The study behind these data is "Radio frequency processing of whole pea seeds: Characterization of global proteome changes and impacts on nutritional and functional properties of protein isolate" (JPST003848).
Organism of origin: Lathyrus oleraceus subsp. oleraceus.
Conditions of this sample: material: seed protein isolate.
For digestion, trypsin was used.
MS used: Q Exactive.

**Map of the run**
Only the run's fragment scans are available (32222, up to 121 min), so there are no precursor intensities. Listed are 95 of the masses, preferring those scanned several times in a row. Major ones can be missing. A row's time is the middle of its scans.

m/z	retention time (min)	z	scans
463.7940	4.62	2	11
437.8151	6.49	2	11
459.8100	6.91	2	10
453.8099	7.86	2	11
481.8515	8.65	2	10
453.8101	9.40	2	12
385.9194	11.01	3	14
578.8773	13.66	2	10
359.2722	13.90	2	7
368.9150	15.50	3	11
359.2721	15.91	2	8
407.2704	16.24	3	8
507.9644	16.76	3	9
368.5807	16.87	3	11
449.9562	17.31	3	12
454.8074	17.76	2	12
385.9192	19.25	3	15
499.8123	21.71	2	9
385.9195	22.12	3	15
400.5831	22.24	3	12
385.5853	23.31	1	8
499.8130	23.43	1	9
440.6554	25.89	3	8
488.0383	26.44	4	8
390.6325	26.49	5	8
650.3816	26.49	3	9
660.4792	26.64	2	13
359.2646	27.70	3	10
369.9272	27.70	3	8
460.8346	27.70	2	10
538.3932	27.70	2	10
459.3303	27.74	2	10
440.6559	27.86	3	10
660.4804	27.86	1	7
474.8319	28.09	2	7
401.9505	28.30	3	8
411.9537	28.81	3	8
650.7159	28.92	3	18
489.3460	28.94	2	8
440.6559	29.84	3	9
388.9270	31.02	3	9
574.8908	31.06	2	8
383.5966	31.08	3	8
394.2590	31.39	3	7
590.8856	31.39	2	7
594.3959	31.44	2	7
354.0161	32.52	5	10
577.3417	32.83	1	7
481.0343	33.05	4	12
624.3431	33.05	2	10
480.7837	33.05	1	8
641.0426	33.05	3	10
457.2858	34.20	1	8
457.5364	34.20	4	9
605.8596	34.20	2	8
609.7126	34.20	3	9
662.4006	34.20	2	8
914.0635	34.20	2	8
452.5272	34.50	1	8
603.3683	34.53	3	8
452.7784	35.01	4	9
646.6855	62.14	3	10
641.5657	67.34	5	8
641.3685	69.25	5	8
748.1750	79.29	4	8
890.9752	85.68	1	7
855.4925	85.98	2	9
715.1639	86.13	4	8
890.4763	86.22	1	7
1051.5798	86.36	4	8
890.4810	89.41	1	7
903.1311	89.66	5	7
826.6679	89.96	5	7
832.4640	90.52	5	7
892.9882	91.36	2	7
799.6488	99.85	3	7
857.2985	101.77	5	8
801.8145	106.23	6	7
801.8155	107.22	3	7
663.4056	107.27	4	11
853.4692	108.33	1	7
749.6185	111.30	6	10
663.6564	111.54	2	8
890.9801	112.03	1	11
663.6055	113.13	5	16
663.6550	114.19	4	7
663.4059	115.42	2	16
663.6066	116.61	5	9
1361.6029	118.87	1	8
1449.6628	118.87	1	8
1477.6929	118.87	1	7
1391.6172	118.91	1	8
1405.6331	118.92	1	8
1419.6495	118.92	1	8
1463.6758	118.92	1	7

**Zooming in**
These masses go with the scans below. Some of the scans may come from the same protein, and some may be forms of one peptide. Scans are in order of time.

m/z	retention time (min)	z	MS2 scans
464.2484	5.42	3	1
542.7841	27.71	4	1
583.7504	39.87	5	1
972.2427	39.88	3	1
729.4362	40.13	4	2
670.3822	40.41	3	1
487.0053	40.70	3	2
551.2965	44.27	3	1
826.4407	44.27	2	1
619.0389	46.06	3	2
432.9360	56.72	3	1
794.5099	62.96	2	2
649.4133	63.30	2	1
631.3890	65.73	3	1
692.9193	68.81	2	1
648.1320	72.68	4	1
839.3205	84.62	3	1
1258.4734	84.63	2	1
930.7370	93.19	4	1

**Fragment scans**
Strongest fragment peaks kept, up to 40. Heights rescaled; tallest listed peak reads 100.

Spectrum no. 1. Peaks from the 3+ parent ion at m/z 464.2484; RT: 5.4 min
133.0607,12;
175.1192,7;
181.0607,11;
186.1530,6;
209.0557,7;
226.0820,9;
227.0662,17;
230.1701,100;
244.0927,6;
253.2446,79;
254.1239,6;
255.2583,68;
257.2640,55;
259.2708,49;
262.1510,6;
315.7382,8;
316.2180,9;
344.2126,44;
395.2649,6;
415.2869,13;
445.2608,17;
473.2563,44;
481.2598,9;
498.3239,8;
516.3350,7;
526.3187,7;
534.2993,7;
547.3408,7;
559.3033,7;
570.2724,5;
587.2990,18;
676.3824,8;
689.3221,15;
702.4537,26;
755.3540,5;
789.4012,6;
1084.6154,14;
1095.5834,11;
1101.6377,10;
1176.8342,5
Candidates: {"(+229.16)-NENQGK(+229.16)EN": "98%"}
Fragment ions: 133.0607 is y1 | 676.3824 is y4 | 344.2126 is b1 | 473.2563 is b2 | 587.2990 is b3 | 244.0927 is y2-H2O | 570.2724 is b3-NH3 | 755.3540 is b5-NH3 | 316.2180 is a1 | 445.2608 is a2 | 559.3033 is a3 | 230.1701 is whole tag

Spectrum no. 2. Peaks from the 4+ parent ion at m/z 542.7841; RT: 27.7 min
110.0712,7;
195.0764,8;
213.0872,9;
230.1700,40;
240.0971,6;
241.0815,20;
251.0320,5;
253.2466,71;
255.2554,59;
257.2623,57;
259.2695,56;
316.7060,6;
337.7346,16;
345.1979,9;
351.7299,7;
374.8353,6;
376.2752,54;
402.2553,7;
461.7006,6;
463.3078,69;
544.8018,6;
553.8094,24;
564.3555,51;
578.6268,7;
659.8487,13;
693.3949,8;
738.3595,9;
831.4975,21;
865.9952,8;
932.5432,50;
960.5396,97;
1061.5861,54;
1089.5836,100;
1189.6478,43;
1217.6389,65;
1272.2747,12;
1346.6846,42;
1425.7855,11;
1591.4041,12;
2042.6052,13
Candidates: {"(+229.16)-DK(+229.16)EEEQEEETSK(+229.16)": "99%"}
Fragment ions: 376.2752 is y1 | 463.3078 is y2 | 564.3555 is y3 | 693.3949 is y4 | 345.1979 is b1 | 351.7299 is b2++ | 831.4975 is b3 | 960.5396 is b4 | 1089.5836 is b5 | 1217.6389 is b6 | 1346.6846 is b7 | 738.3595 is b8++ | 932.5432 is a4 | 1061.5861 is a5 | 1189.6478 is a6 | 230.1700 is whole tag

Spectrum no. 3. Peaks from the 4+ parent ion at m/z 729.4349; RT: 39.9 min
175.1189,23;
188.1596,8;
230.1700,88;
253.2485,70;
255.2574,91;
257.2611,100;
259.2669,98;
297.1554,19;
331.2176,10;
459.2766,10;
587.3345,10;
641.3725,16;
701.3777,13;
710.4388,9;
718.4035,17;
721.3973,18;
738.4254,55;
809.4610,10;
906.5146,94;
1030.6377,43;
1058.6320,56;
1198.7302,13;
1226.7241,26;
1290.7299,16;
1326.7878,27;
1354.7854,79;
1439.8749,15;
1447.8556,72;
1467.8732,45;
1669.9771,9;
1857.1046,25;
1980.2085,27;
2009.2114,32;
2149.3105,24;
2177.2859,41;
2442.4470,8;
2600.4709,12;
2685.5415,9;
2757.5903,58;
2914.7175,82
Candidates: {"(+229.16)-TQQNK(+229.16)PAQLPSK(+229.16)PAPPAQAVR": "99%"}
Fragment ions: 175.1189 is y1 | 641.3725 is y6 | 738.4254 is y7 | 809.4610 is y8 | 906.5146 is y9 | 1447.8556 is y12 | 1857.1046 is y16 | 331.2176 is b1 | 459.2766 is b2 | 587.3345 is b3 | 701.3777 is b4 | 1058.6320 is b5 | 1226.7241 is b7 | 1354.7854 is b8 | 1467.8732 is b9 | 2009.2114 is b12 | 2177.2859 is b14 | 2442.4470 is b17 | 721.3973 is y7-NH3 | 1030.6377 is a5 | 1198.7302 is a7 | 1326.7878 is a8 | 1439.8749 is a9 | 2149.3105 is a14 | 2914.7175 is prec | 297.1554 is int. PAQ | 710.4388 is int. PSK(+229.16)PA | 230.1700 is whole tag

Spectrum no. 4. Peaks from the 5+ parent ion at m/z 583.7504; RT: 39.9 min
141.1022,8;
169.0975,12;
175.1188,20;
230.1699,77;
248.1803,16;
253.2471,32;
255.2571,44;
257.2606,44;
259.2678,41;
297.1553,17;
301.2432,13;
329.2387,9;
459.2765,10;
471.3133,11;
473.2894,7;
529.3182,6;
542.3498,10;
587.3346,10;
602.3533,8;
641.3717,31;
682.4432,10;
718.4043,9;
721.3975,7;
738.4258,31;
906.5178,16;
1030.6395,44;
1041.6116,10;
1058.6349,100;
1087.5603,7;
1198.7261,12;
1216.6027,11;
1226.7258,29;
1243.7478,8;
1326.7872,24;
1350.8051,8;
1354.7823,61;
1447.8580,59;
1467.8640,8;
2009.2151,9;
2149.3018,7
Same neutral mass as scan 3, at another charge and at about the same time. The peaks in common include that scan's b8, b9, b12, y1, y6, y7, y9 and y12.
Candidates: {"(+229.16)-TQQNK(+229.16)PAQLPSK(+229.16)PAPPAQAVR": "99%"}
Fragment ions: 175.1188 is y1 | 641.3717 is y6 | 738.4258 is y7 | 906.5178 is y9 | 1350.8051 is y11 | 1447.8580 is y12 | 459.2765 is b2 | 587.3346 is b3 | 1058.6349 is b5 | 1226.7258 is b7 | 1354.7823 is b8 | 1467.8640 is b9 | 2009.2151 is b12 | 721.3975 is y7-NH3 | 1041.6116 is b5-NH3 | 1030.6395 is a5 | 1198.7261 is a7 | 1326.7872 is a8 | 141.1022 is int. PA-CO | 169.0975 is int. PA | 297.1553 is int. PAQ | 542.3498 is int. PSK(+229.16) | 230.1699 is whole tag

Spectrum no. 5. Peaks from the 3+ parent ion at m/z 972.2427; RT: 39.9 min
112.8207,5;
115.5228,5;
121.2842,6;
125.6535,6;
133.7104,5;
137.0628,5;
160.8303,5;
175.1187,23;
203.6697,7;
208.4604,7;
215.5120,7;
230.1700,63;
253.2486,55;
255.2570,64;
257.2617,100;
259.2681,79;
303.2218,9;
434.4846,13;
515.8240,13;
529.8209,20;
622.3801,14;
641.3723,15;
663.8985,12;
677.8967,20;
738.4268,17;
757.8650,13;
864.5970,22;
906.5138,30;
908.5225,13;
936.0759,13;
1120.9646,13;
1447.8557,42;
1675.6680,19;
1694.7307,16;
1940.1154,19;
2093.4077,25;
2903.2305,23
The same neutral mass as scan 3, at another charge and at about the same time. Recurring here: scan 3's y1, y6, y7, y9 and y12.
Candidates: {"(+229.16)-TQQNK(+229.16)PAQLPSK(+229.16)PAPPAQAVR": "90%"}
Fragment ions: 175.1187 is y1 | 641.3723 is y6 | 738.4268 is y7 | 906.5138 is y9 | 1447.8557 is y12 | 529.8209 is b5++ | 677.8967 is b8++ | 303.2218 is a1 | 230.1700 is whole tag

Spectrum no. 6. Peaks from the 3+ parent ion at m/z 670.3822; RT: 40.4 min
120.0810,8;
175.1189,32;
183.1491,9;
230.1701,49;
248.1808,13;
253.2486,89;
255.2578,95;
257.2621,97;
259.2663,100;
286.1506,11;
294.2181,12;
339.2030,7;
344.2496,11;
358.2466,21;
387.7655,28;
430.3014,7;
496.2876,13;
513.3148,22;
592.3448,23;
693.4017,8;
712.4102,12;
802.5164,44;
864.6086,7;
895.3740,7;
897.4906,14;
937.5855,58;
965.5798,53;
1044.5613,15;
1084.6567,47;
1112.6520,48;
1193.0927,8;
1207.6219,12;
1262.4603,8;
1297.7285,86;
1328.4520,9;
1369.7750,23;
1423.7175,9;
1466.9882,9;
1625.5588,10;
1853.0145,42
Candidates: {"(+229.16)-K(+229.16)QSYFANAQPLQR": "99%"}
Fragment ions: 175.1189 is y1 | 513.3148 is y4 | 712.4102 is y6 | 897.4906 is y8 | 1044.5613 is y9 | 1207.6219 is y10 | 294.2181 is b1++ | 358.2466 is b2++ | 802.5164 is b3 | 965.5798 is b4 | 1112.6520 is b5 | 592.3448 is b6++ | 1297.7285 is b7 | 286.1506 is y2-NH3 | 496.2876 is y4-NH3 | 937.5855 is a4 | 1084.6567 is a5 | 339.2030 is int. QPL | 120.0810 is imm. F | 230.1701 is whole tag

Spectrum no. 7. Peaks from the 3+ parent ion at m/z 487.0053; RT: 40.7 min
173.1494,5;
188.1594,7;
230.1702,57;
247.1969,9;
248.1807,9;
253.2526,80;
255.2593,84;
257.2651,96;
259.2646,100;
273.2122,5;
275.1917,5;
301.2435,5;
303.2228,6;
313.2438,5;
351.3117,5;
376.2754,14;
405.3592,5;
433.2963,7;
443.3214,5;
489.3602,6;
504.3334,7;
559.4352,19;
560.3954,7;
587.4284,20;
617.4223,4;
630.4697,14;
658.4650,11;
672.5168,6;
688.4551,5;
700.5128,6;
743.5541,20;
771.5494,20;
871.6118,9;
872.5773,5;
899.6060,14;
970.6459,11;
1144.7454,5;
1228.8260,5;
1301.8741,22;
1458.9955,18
Candidates: {"(+229.16)-K(+229.16)ALQALK(+229.16)": "98%"}
Fragment ions: 376.2754 is y1 | 489.3602 is y2 | 560.3954 is y3 | 688.4551 is y4 | 872.5773 is y6 | 587.4284 is b1 | 658.4650 is b2 | 771.5494 is b3 | 899.6060 is b4 | 970.6459 is b5 | 559.4352 is a1 | 630.4697 is a2 | 743.5541 is a3 | 871.6118 is a4 | 1458.9955 is prec | 230.1702 is whole tag

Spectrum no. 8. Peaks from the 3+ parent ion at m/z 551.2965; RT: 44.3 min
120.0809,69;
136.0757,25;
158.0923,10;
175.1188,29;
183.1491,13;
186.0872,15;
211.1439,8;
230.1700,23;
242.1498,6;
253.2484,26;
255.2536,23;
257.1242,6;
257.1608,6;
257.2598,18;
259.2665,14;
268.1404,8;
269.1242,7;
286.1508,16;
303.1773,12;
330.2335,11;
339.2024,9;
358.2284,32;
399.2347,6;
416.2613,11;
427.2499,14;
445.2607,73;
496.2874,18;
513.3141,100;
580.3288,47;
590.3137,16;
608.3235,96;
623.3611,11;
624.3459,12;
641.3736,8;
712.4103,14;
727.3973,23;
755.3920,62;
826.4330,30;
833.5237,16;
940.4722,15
Relative to scan 6, the neutral mass is about 357.26 Da lighter. Shared peaks include scan 6's y1, y4 and y6. Moved by the same mass: that scan's b3 to 445.2607 (b2 here), b4 to 608.3235 (b3 here), b5 to 755.3920 (b4 here), b7 to 940.4722 (b6 here).
Candidates: {"(+229.16)-QSYFANAQPLQR": "99%"}
Fragment ions: 175.1188 is y1 | 303.1773 is y2 | 416.2613 is y3 | 513.3141 is y4 | 257.1608 is y4++ | 641.3736 is y5 | 712.4103 is y6 | 358.2284 is b1 | 445.2607 is b2 | 608.3235 is b3 | 755.3920 is b4 | 826.4330 is b5 | 940.4722 is b6 | 158.0923 is y1-NH3 | 286.1508 is y2-NH3 | 399.2347 is y3-NH3 | 496.2874 is y4-NH3 | 624.3459 is y5-NH3 | 427.2499 is b2-H2O | 590.3137 is b3-H2O | 330.2335 is a1 | 580.3288 is a3 | 727.3973 is a4 | 183.1491 is int. PL-CO | 186.0872 is int. AN | 211.1439 is int. PL | 242.1498 is int. LQ | 257.1242 is int. ANA | 339.2024 is int. QPL | 120.0809 is imm. F | 136.0757 is imm. Y | 230.1700 is whole tag

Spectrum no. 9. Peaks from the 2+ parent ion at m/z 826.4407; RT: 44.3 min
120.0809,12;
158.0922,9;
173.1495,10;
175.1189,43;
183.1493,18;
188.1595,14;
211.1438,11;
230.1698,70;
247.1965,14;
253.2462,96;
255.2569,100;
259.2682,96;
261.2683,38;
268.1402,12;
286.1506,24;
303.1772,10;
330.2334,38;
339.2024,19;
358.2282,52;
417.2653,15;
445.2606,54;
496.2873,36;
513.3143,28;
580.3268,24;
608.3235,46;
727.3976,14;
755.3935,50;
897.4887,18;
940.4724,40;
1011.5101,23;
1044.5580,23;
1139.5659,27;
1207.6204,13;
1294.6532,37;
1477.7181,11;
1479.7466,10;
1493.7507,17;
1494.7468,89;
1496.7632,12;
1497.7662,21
The same neutral mass as scan 8, in a different charge state and at about the same time. The peaks in common include scan 8's b1, b2, b3, b4, b6, y1, y2 and y4.
Candidates: {"(+229.16)-QSYFANAQPLQR": "99%"}
Fragment ions: 175.1189 is y1 | 303.1772 is y2 | 513.3143 is y4 | 897.4887 is y8 | 1044.5580 is y9 | 1207.6204 is y10 | 1294.6532 is y11 | 358.2282 is b1 | 445.2606 is b2 | 608.3235 is b3 | 755.3935 is b4 | 940.4724 is b6 | 1011.5101 is b7 | 1139.5659 is b8 | 158.0922 is y1-NH3 | 286.1506 is y2-NH3 | 496.2873 is y4-NH3 | 330.2334 is a1 | 417.2653 is a2 | 580.3268 is a3 | 727.3976 is a4 | 183.1493 is int. PL-CO | 211.1438 is int. PL | 339.2024 is int. QPL | 120.0809 is imm. F | 230.1698 is whole tag

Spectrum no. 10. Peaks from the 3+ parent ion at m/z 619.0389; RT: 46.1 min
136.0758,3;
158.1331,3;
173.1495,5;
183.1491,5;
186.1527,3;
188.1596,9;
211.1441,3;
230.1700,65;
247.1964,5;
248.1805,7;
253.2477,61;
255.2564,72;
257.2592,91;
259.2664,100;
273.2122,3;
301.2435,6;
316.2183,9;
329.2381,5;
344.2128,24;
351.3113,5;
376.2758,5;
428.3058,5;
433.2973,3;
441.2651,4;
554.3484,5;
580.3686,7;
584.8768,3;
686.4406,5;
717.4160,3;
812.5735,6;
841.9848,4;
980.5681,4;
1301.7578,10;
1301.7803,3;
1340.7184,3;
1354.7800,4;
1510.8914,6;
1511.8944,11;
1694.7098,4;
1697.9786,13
Candidates: {"(+229.16)-NPIYSNK(+229.16)FGK(+229.16)": "90%"}
Fragment ions: 376.2758 is y1 | 433.2973 is y2 | 580.3686 is y3 | 1301.7578 is y7 | 1511.8944 is y9 | 344.2128 is b1 | 441.2651 is b2 | 554.3484 is b3 | 717.4160 is b4 | 316.2183 is a1 | 136.0758 is imm. Y | 230.1700 is whole tag

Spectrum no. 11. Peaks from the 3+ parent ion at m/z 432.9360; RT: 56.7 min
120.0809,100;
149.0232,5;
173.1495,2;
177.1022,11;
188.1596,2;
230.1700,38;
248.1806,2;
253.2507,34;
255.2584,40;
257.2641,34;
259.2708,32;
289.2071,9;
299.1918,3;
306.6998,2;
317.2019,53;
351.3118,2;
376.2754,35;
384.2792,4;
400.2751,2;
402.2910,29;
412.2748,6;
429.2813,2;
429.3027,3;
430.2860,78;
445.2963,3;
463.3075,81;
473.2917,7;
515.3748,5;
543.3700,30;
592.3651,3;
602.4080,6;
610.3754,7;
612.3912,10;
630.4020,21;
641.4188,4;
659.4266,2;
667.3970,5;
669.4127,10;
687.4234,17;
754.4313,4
Candidates: {"(+229.16)-SILSGFSK(+229.16)": "50%", "(+229.16)-SLLSGFSK(+229.16)": "50%"}
These differ only by I and L, which have the same mass.
Fragment ions, assuming the first: 376.2754 is y1 | 463.3075 is y2 | 610.3754 is y3 | 667.3970 is y4 | 754.4313 is y5 | 317.2019 is b1 | 430.2860 is b2 | 543.3700 is b3 | 630.4020 is b4 | 687.4234 is b5 | 445.2963 is y2-H2O | 592.3651 is y3-H2O | 412.2748 is b2-H2O | 612.3912 is b4-H2O | 669.4127 is b5-H2O | 289.2071 is a1 | 402.2910 is a2 | 515.3748 is a3 | 602.4080 is a4 | 659.4266 is a5 | 120.0809 is imm. F | 230.1700 is whole tag

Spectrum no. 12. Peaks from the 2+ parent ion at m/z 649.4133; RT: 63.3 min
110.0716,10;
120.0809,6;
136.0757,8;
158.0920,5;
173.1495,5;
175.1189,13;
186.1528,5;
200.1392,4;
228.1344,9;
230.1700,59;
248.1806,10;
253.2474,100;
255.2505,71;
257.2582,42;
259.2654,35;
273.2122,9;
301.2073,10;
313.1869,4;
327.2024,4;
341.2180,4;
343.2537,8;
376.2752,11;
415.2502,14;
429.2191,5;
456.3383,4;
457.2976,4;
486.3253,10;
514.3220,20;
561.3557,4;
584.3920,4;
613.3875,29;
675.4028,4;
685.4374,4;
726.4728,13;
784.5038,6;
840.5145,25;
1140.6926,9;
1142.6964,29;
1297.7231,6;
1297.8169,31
Candidates: {"(+229.16)-ANVVINLIGR": "99%"}
Fragment ions: 175.1189 is y1 | 685.4374 is y6 | 784.5038 is y7 | 301.2073 is b1 | 415.2502 is b2 | 514.3220 is b3 | 613.3875 is b4 | 726.4728 is b5 | 840.5145 is b6 | 158.0920 is y1-NH3 | 273.2122 is a1 | 486.3253 is a3 | 1297.8169 is prec | 313.1869 is int. NVV | 327.2024 is int. VIN | 341.2180 is int. INL | 230.1700 is whole tag

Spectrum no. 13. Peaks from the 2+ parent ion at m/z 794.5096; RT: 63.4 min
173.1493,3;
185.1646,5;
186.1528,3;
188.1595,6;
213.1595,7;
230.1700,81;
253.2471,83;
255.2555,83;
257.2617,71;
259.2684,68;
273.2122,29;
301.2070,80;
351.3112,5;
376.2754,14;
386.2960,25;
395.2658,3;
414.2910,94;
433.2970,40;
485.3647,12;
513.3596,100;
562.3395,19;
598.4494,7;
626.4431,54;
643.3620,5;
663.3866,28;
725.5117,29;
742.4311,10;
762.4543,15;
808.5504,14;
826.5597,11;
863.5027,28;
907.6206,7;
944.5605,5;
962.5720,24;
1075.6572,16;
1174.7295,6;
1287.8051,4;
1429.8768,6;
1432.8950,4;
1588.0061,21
Candidates: {"(+229.16)-AIVIVTVTEGK(+229.16)": "99%"}
Fragment ions: 376.2754 is y1 | 433.2970 is y2 | 562.3395 is y3 | 663.3866 is y4 | 762.4543 is y5 | 863.5027 is y6 | 962.5720 is y7 | 1075.6572 is y8 | 1174.7295 is y9 | 1287.8051 is y10 | 301.2070 is b1 | 414.2910 is b2 | 513.3596 is b3 | 626.4431 is b4 | 725.5117 is b5 | 826.5597 is b6 | 944.5605 is y7-H2O | 808.5504 is b6-H2O | 907.6206 is b7-H2O | 273.2122 is a1 | 386.2960 is a2 | 485.3647 is a3 | 598.4494 is a4 | 1588.0061 is prec | 185.1646 is int. IV-CO | 213.1595 is int. IV | 230.1700 is whole tag

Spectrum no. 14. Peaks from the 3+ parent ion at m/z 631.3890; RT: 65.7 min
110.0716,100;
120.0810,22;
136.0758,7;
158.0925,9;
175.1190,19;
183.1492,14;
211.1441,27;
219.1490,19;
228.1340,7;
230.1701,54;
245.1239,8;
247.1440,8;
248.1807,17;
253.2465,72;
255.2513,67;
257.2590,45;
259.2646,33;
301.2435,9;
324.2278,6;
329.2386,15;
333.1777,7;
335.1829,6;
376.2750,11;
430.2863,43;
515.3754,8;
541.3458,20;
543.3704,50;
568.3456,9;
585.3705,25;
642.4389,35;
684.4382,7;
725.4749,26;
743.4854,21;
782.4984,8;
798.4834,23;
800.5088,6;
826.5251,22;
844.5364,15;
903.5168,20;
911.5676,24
Candidates: {"(+229.16)-VTIVTTHLNVPLISR": "99%"}
Fragment ions: 175.1190 is y1 | 585.3705 is y5 | 684.4382 is y6 | 798.4834 is y7 | 911.5676 is y8 | 329.2386 is b1 | 430.2863 is b2 | 543.3704 is b3 | 642.4389 is b4 | 743.4854 is b5 | 844.5364 is b6 | 158.0925 is y1-NH3 | 245.1239 is y2-NH3 | 568.3456 is y5-NH3 | 725.4749 is b5-H2O | 826.5251 is b6-H2O | 301.2435 is a1 | 515.3754 is a3 | 183.1492 is int. PL-CO | 211.1441 is int. PL | 228.1340 is int. LN | 324.2278 is int. PLI | 110.0716 is imm. H | 230.1701 is whole tag

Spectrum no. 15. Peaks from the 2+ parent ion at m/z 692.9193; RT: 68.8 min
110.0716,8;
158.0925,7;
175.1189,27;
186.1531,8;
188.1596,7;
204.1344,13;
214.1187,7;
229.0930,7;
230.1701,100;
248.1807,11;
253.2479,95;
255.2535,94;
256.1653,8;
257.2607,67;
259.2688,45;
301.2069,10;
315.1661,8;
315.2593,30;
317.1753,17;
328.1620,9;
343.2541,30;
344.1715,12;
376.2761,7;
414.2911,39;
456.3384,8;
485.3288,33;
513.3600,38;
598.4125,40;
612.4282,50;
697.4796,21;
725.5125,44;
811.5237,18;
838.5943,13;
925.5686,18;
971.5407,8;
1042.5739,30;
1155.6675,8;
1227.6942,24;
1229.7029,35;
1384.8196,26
Candidates: {"(+229.16)-IAALVNNVWR": "99%"}
Fragment ions: 175.1189 is y1 | 971.5407 is y8 | 1042.5739 is y9 | 343.2541 is b1 | 414.2911 is b2 | 485.3288 is b3 | 598.4125 is b4 | 697.4796 is b5 | 811.5237 is b6 | 925.5686 is b7 | 158.0925 is y1-NH3 | 344.1715 is y2-NH3 | 315.2593 is a1 | 1384.8196 is prec | 256.1653 is int. AAL | 328.1620 is int. VNN | 230.1701 is whole tag

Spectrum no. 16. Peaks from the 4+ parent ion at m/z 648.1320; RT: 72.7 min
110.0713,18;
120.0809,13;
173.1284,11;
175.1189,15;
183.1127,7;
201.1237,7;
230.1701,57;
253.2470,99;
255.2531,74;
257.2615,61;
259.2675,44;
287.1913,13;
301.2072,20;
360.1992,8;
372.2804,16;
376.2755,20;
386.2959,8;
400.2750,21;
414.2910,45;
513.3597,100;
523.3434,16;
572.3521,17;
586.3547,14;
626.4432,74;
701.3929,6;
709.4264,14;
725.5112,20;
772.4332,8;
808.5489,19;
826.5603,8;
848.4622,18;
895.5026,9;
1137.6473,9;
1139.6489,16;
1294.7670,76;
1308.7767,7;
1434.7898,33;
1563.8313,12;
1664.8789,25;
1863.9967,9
Compared with scan 13, this peptide measures about 1001.49 Da heavier. Shared peaks include scan 13's b1, b2, b3, b4, b5 and b6. Moved by the same mass: that scan's y2 to 1434.7898 (y11 here), y3 to 1563.8313 (y12 here), y4 to 1664.8789 (y13 here).
Candidates: {"(+229.16)-AIVIVTVTEGK(+229.16)GDFELVGQR": "99%"}
Fragment ions: 175.1189 is y1 | 360.1992 is y3 | 572.3521 is y5 | 701.3929 is y6 | 848.4622 is y7 | 1434.7898 is y11 | 1563.8313 is y12 | 1664.8789 is y13 | 301.2072 is b1 | 414.2910 is b2 | 513.3597 is b3 | 626.4432 is b4 | 725.5112 is b5 | 826.5603 is b6 | 808.5489 is b6-H2O | 386.2959 is a2 | 173.1284 is int. VT-CO | 183.1127 is int. VT-H2O | 201.1237 is int. VT | 120.0809 is imm. F | 230.1701 is whole tag

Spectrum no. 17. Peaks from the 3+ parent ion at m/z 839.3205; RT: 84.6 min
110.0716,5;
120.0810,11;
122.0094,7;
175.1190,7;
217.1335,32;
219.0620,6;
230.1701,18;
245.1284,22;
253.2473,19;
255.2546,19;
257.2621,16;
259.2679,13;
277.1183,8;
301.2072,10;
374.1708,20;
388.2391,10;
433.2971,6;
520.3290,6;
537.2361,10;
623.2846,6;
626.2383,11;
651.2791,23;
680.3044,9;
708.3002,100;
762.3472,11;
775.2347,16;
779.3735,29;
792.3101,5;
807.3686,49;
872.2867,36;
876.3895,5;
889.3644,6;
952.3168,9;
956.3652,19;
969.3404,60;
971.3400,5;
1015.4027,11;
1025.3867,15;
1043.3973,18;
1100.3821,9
Candidates: {"[+229.1629]-ASC[+45.9877]NGVC[+45.9877]SPFEMPPC[+45.9877]GSSAC[+45.9877]R": "90%"}
Fragment ions: 175.1190 is y1 | 626.2383 is y6 | 775.2347 is y7 | 872.2867 is y8 | 969.3404 is y9 | 1100.3821 is y10 | 301.2072 is b1 | 388.2391 is b2 | 537.2361 is b3 | 651.2791 is b4 | 708.3002 is b5 | 807.3686 is b6 | 956.3652 is b7 | 1043.3973 is b8 | 952.3168 is y9-NH3 | 1025.3867 is b8-H2O | 623.2846 is a4 | 680.3044 is a5 | 779.3735 is a6 | 1015.4027 is a8 | 217.1335 is int. PF-CO | 245.1284 is int. PF | 277.1183 is int. FE | 374.1708 is int. PFE | 120.0810 is imm. F | 230.1701 is whole tag

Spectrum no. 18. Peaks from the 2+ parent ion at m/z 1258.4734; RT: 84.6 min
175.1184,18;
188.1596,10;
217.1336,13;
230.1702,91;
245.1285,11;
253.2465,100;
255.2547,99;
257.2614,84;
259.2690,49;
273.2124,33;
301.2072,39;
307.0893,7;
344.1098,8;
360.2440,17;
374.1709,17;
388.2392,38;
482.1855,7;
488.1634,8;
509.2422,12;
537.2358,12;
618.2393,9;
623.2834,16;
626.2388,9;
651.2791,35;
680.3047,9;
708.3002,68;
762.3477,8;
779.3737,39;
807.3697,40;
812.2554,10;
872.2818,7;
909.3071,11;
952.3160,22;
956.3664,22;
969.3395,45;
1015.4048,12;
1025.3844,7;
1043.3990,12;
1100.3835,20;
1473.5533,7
Same neutral mass as scan 17, at another charge and at about the same time. Recurring here: scan 17's b6, b7, b8, y1, y6, y8, y9 and y10.
Candidates: {"[+229.1629]-ASC[+45.9877]NGVC[+45.9877]SPFEMPPC[+45.9877]GSSAC[+45.9877]R": "90%"}
Fragment ions: 175.1184 is y1 | 482.1855 is y4 | 626.2388 is y6 | 872.2818 is y8 | 969.3395 is y9 | 1100.3835 is y10 | 1473.5533 is y13 | 301.2072 is b1 | 388.2392 is b2 | 537.2358 is b3 | 651.2791 is b4 | 708.3002 is b5 | 807.3697 is b6 | 956.3664 is b7 | 1043.3990 is b8 | 307.0893 is y2-NH3 | 952.3160 is y9-NH3 | 1025.3844 is b8-H2O | 273.2124 is a1 | 360.2440 is a2 | 509.2422 is a3 | 623.2834 is a4 | 680.3047 is a5 | 779.3737 is a6 | 1015.4048 is a8 | 217.1336 is int. PF-CO | 245.1285 is int. PF | 344.1098 is int. PPC[+45.9877] | 374.1709 is int. PFE | 488.1634 is int. PPC[+45.9877]GS | 230.1702 is whole tag

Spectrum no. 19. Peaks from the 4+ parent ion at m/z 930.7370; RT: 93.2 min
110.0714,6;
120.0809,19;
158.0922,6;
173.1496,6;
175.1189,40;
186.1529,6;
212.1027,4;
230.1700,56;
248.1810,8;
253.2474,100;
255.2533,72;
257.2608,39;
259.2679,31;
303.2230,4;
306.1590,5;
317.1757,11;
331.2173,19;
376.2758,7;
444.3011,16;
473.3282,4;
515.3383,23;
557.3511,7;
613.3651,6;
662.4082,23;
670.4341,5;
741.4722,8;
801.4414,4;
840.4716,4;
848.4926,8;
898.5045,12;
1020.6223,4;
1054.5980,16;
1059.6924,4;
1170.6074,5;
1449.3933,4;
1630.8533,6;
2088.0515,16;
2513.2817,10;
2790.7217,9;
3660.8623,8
Candidates: {"(+229.16)-TLAFWLMDK(+229.16)DMYDFMALDRPSTPLIDR": "90%"}
Fragment ions: 175.1189 is y1 | 613.3651 is y5 | 801.4414 is y7 | 898.5045 is y8 | 1054.5980 is y9 | 2513.2817 is y19 | 331.2173 is b1 | 444.3011 is b2 | 515.3383 is b3 | 662.4082 is b4 | 848.4926 is b5 | 840.4716 is b10++ | 158.0922 is y1-NH3 | 303.2230 is a1 | 120.0809 is imm. F | 230.1700 is whole tag

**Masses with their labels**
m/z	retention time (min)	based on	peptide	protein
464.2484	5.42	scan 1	(+229.16)-NENQGK(+229.16)EN	vc-2
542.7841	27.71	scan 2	(+229.16)-DK(+229.16)EEEQEEETSK(+229.16)	vc-2
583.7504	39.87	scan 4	(+229.16)-TQQNK(+229.16)PAQLPSK(+229.16)PAPPAQAVR	Hyaluronan/mRNA-binding protein domain-containing protein (A0A9D4XWH1)
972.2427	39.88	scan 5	(+229.16)-TQQNK(+229.16)PAQLPSK(+229.16)PAPPAQAVR	Hyaluronan/mRNA-binding protein domain-containing protein (A0A9D4XWH1)
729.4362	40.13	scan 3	(+229.16)-TQQNK(+229.16)PAQLPSK(+229.16)PAPPAQAVR	Hyaluronan/mRNA-binding protein domain-containing protein (A0A9D4XWH1)
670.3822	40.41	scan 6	(+229.16)-K(+229.16)QSYFANAQPLQR	vc-2
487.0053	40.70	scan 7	(+229.16)-K(+229.16)ALQALK(+229.16)	Hyaluronan/mRNA-binding protein domain-containing protein (A0A9D4XWH1)
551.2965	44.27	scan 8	(+229.16)-QSYFANAQPLQR	vc-2
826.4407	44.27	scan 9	(+229.16)-QSYFANAQPLQR	vc-2
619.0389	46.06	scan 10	(+229.16)-NPIYSNK(+229.16)FGK(+229.16)	vc-2
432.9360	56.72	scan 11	(+229.16)-SILSGFSK(+229.16) (I or L uncertain)	vc-2
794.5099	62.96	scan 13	(+229.16)-AIVIVTVTEGK(+229.16)	vc-2
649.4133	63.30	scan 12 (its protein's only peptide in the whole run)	(+229.16)-ANVVINLIGR	NAD-dependent epimerase/dehydratase domain-containing protein (A0A9D4W523) (rests on one peptide)
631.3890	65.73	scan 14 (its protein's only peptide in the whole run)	(+229.16)-VTIVTTHLNVPLISR	Glycosyltransferase (A0A9D4ZWD0) (rests on one peptide)
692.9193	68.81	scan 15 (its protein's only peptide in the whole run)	(+229.16)-IAALVNNVWR	Uncharacterized protein (A0A9D5AVJ2) (rests on one peptide)
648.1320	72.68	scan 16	(+229.16)-AIVIVTVTEGK(+229.16)GDFELVGQR	vc-2
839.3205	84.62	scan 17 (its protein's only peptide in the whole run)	[+229.1629]-ASC[+45.9877]NGVC[+45.9877]SPFEMPPC[+45.9877]GSSAC[+45.9877]R	Albumin-1 B (P62927) (rests on one peptide)
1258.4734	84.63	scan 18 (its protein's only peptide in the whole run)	[+229.1629]-ASC[+45.9877]NGVC[+45.9877]SPFEMPPC[+45.9877]GSSAC[+45.9877]R	Albumin-1 B (P62927) (rests on one peptide)
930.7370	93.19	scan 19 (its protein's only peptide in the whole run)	(+229.16)-TLAFWLMDK(+229.16)DMYDFMALDRPSTPLIDR	SBEI (rests on one peptide)

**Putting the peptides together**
- Scans 1, 2, 6, 8, 9, 10, 11, 13 and 16: 8 peptides of Vicilin 47k (vc-2, D3VNE2). These scans cover residues 168-175, 256-265, 303-342 and 425-437 of its 438 residues.
- Scans 3, 4, 5 and 7: 2 peptides of Hyaluronan/mRNA-binding protein domain-containing protein (KIW84_033284, A0A9D4XWH1). These scans cover residues 45-65 and 248-254 of its 366 residues.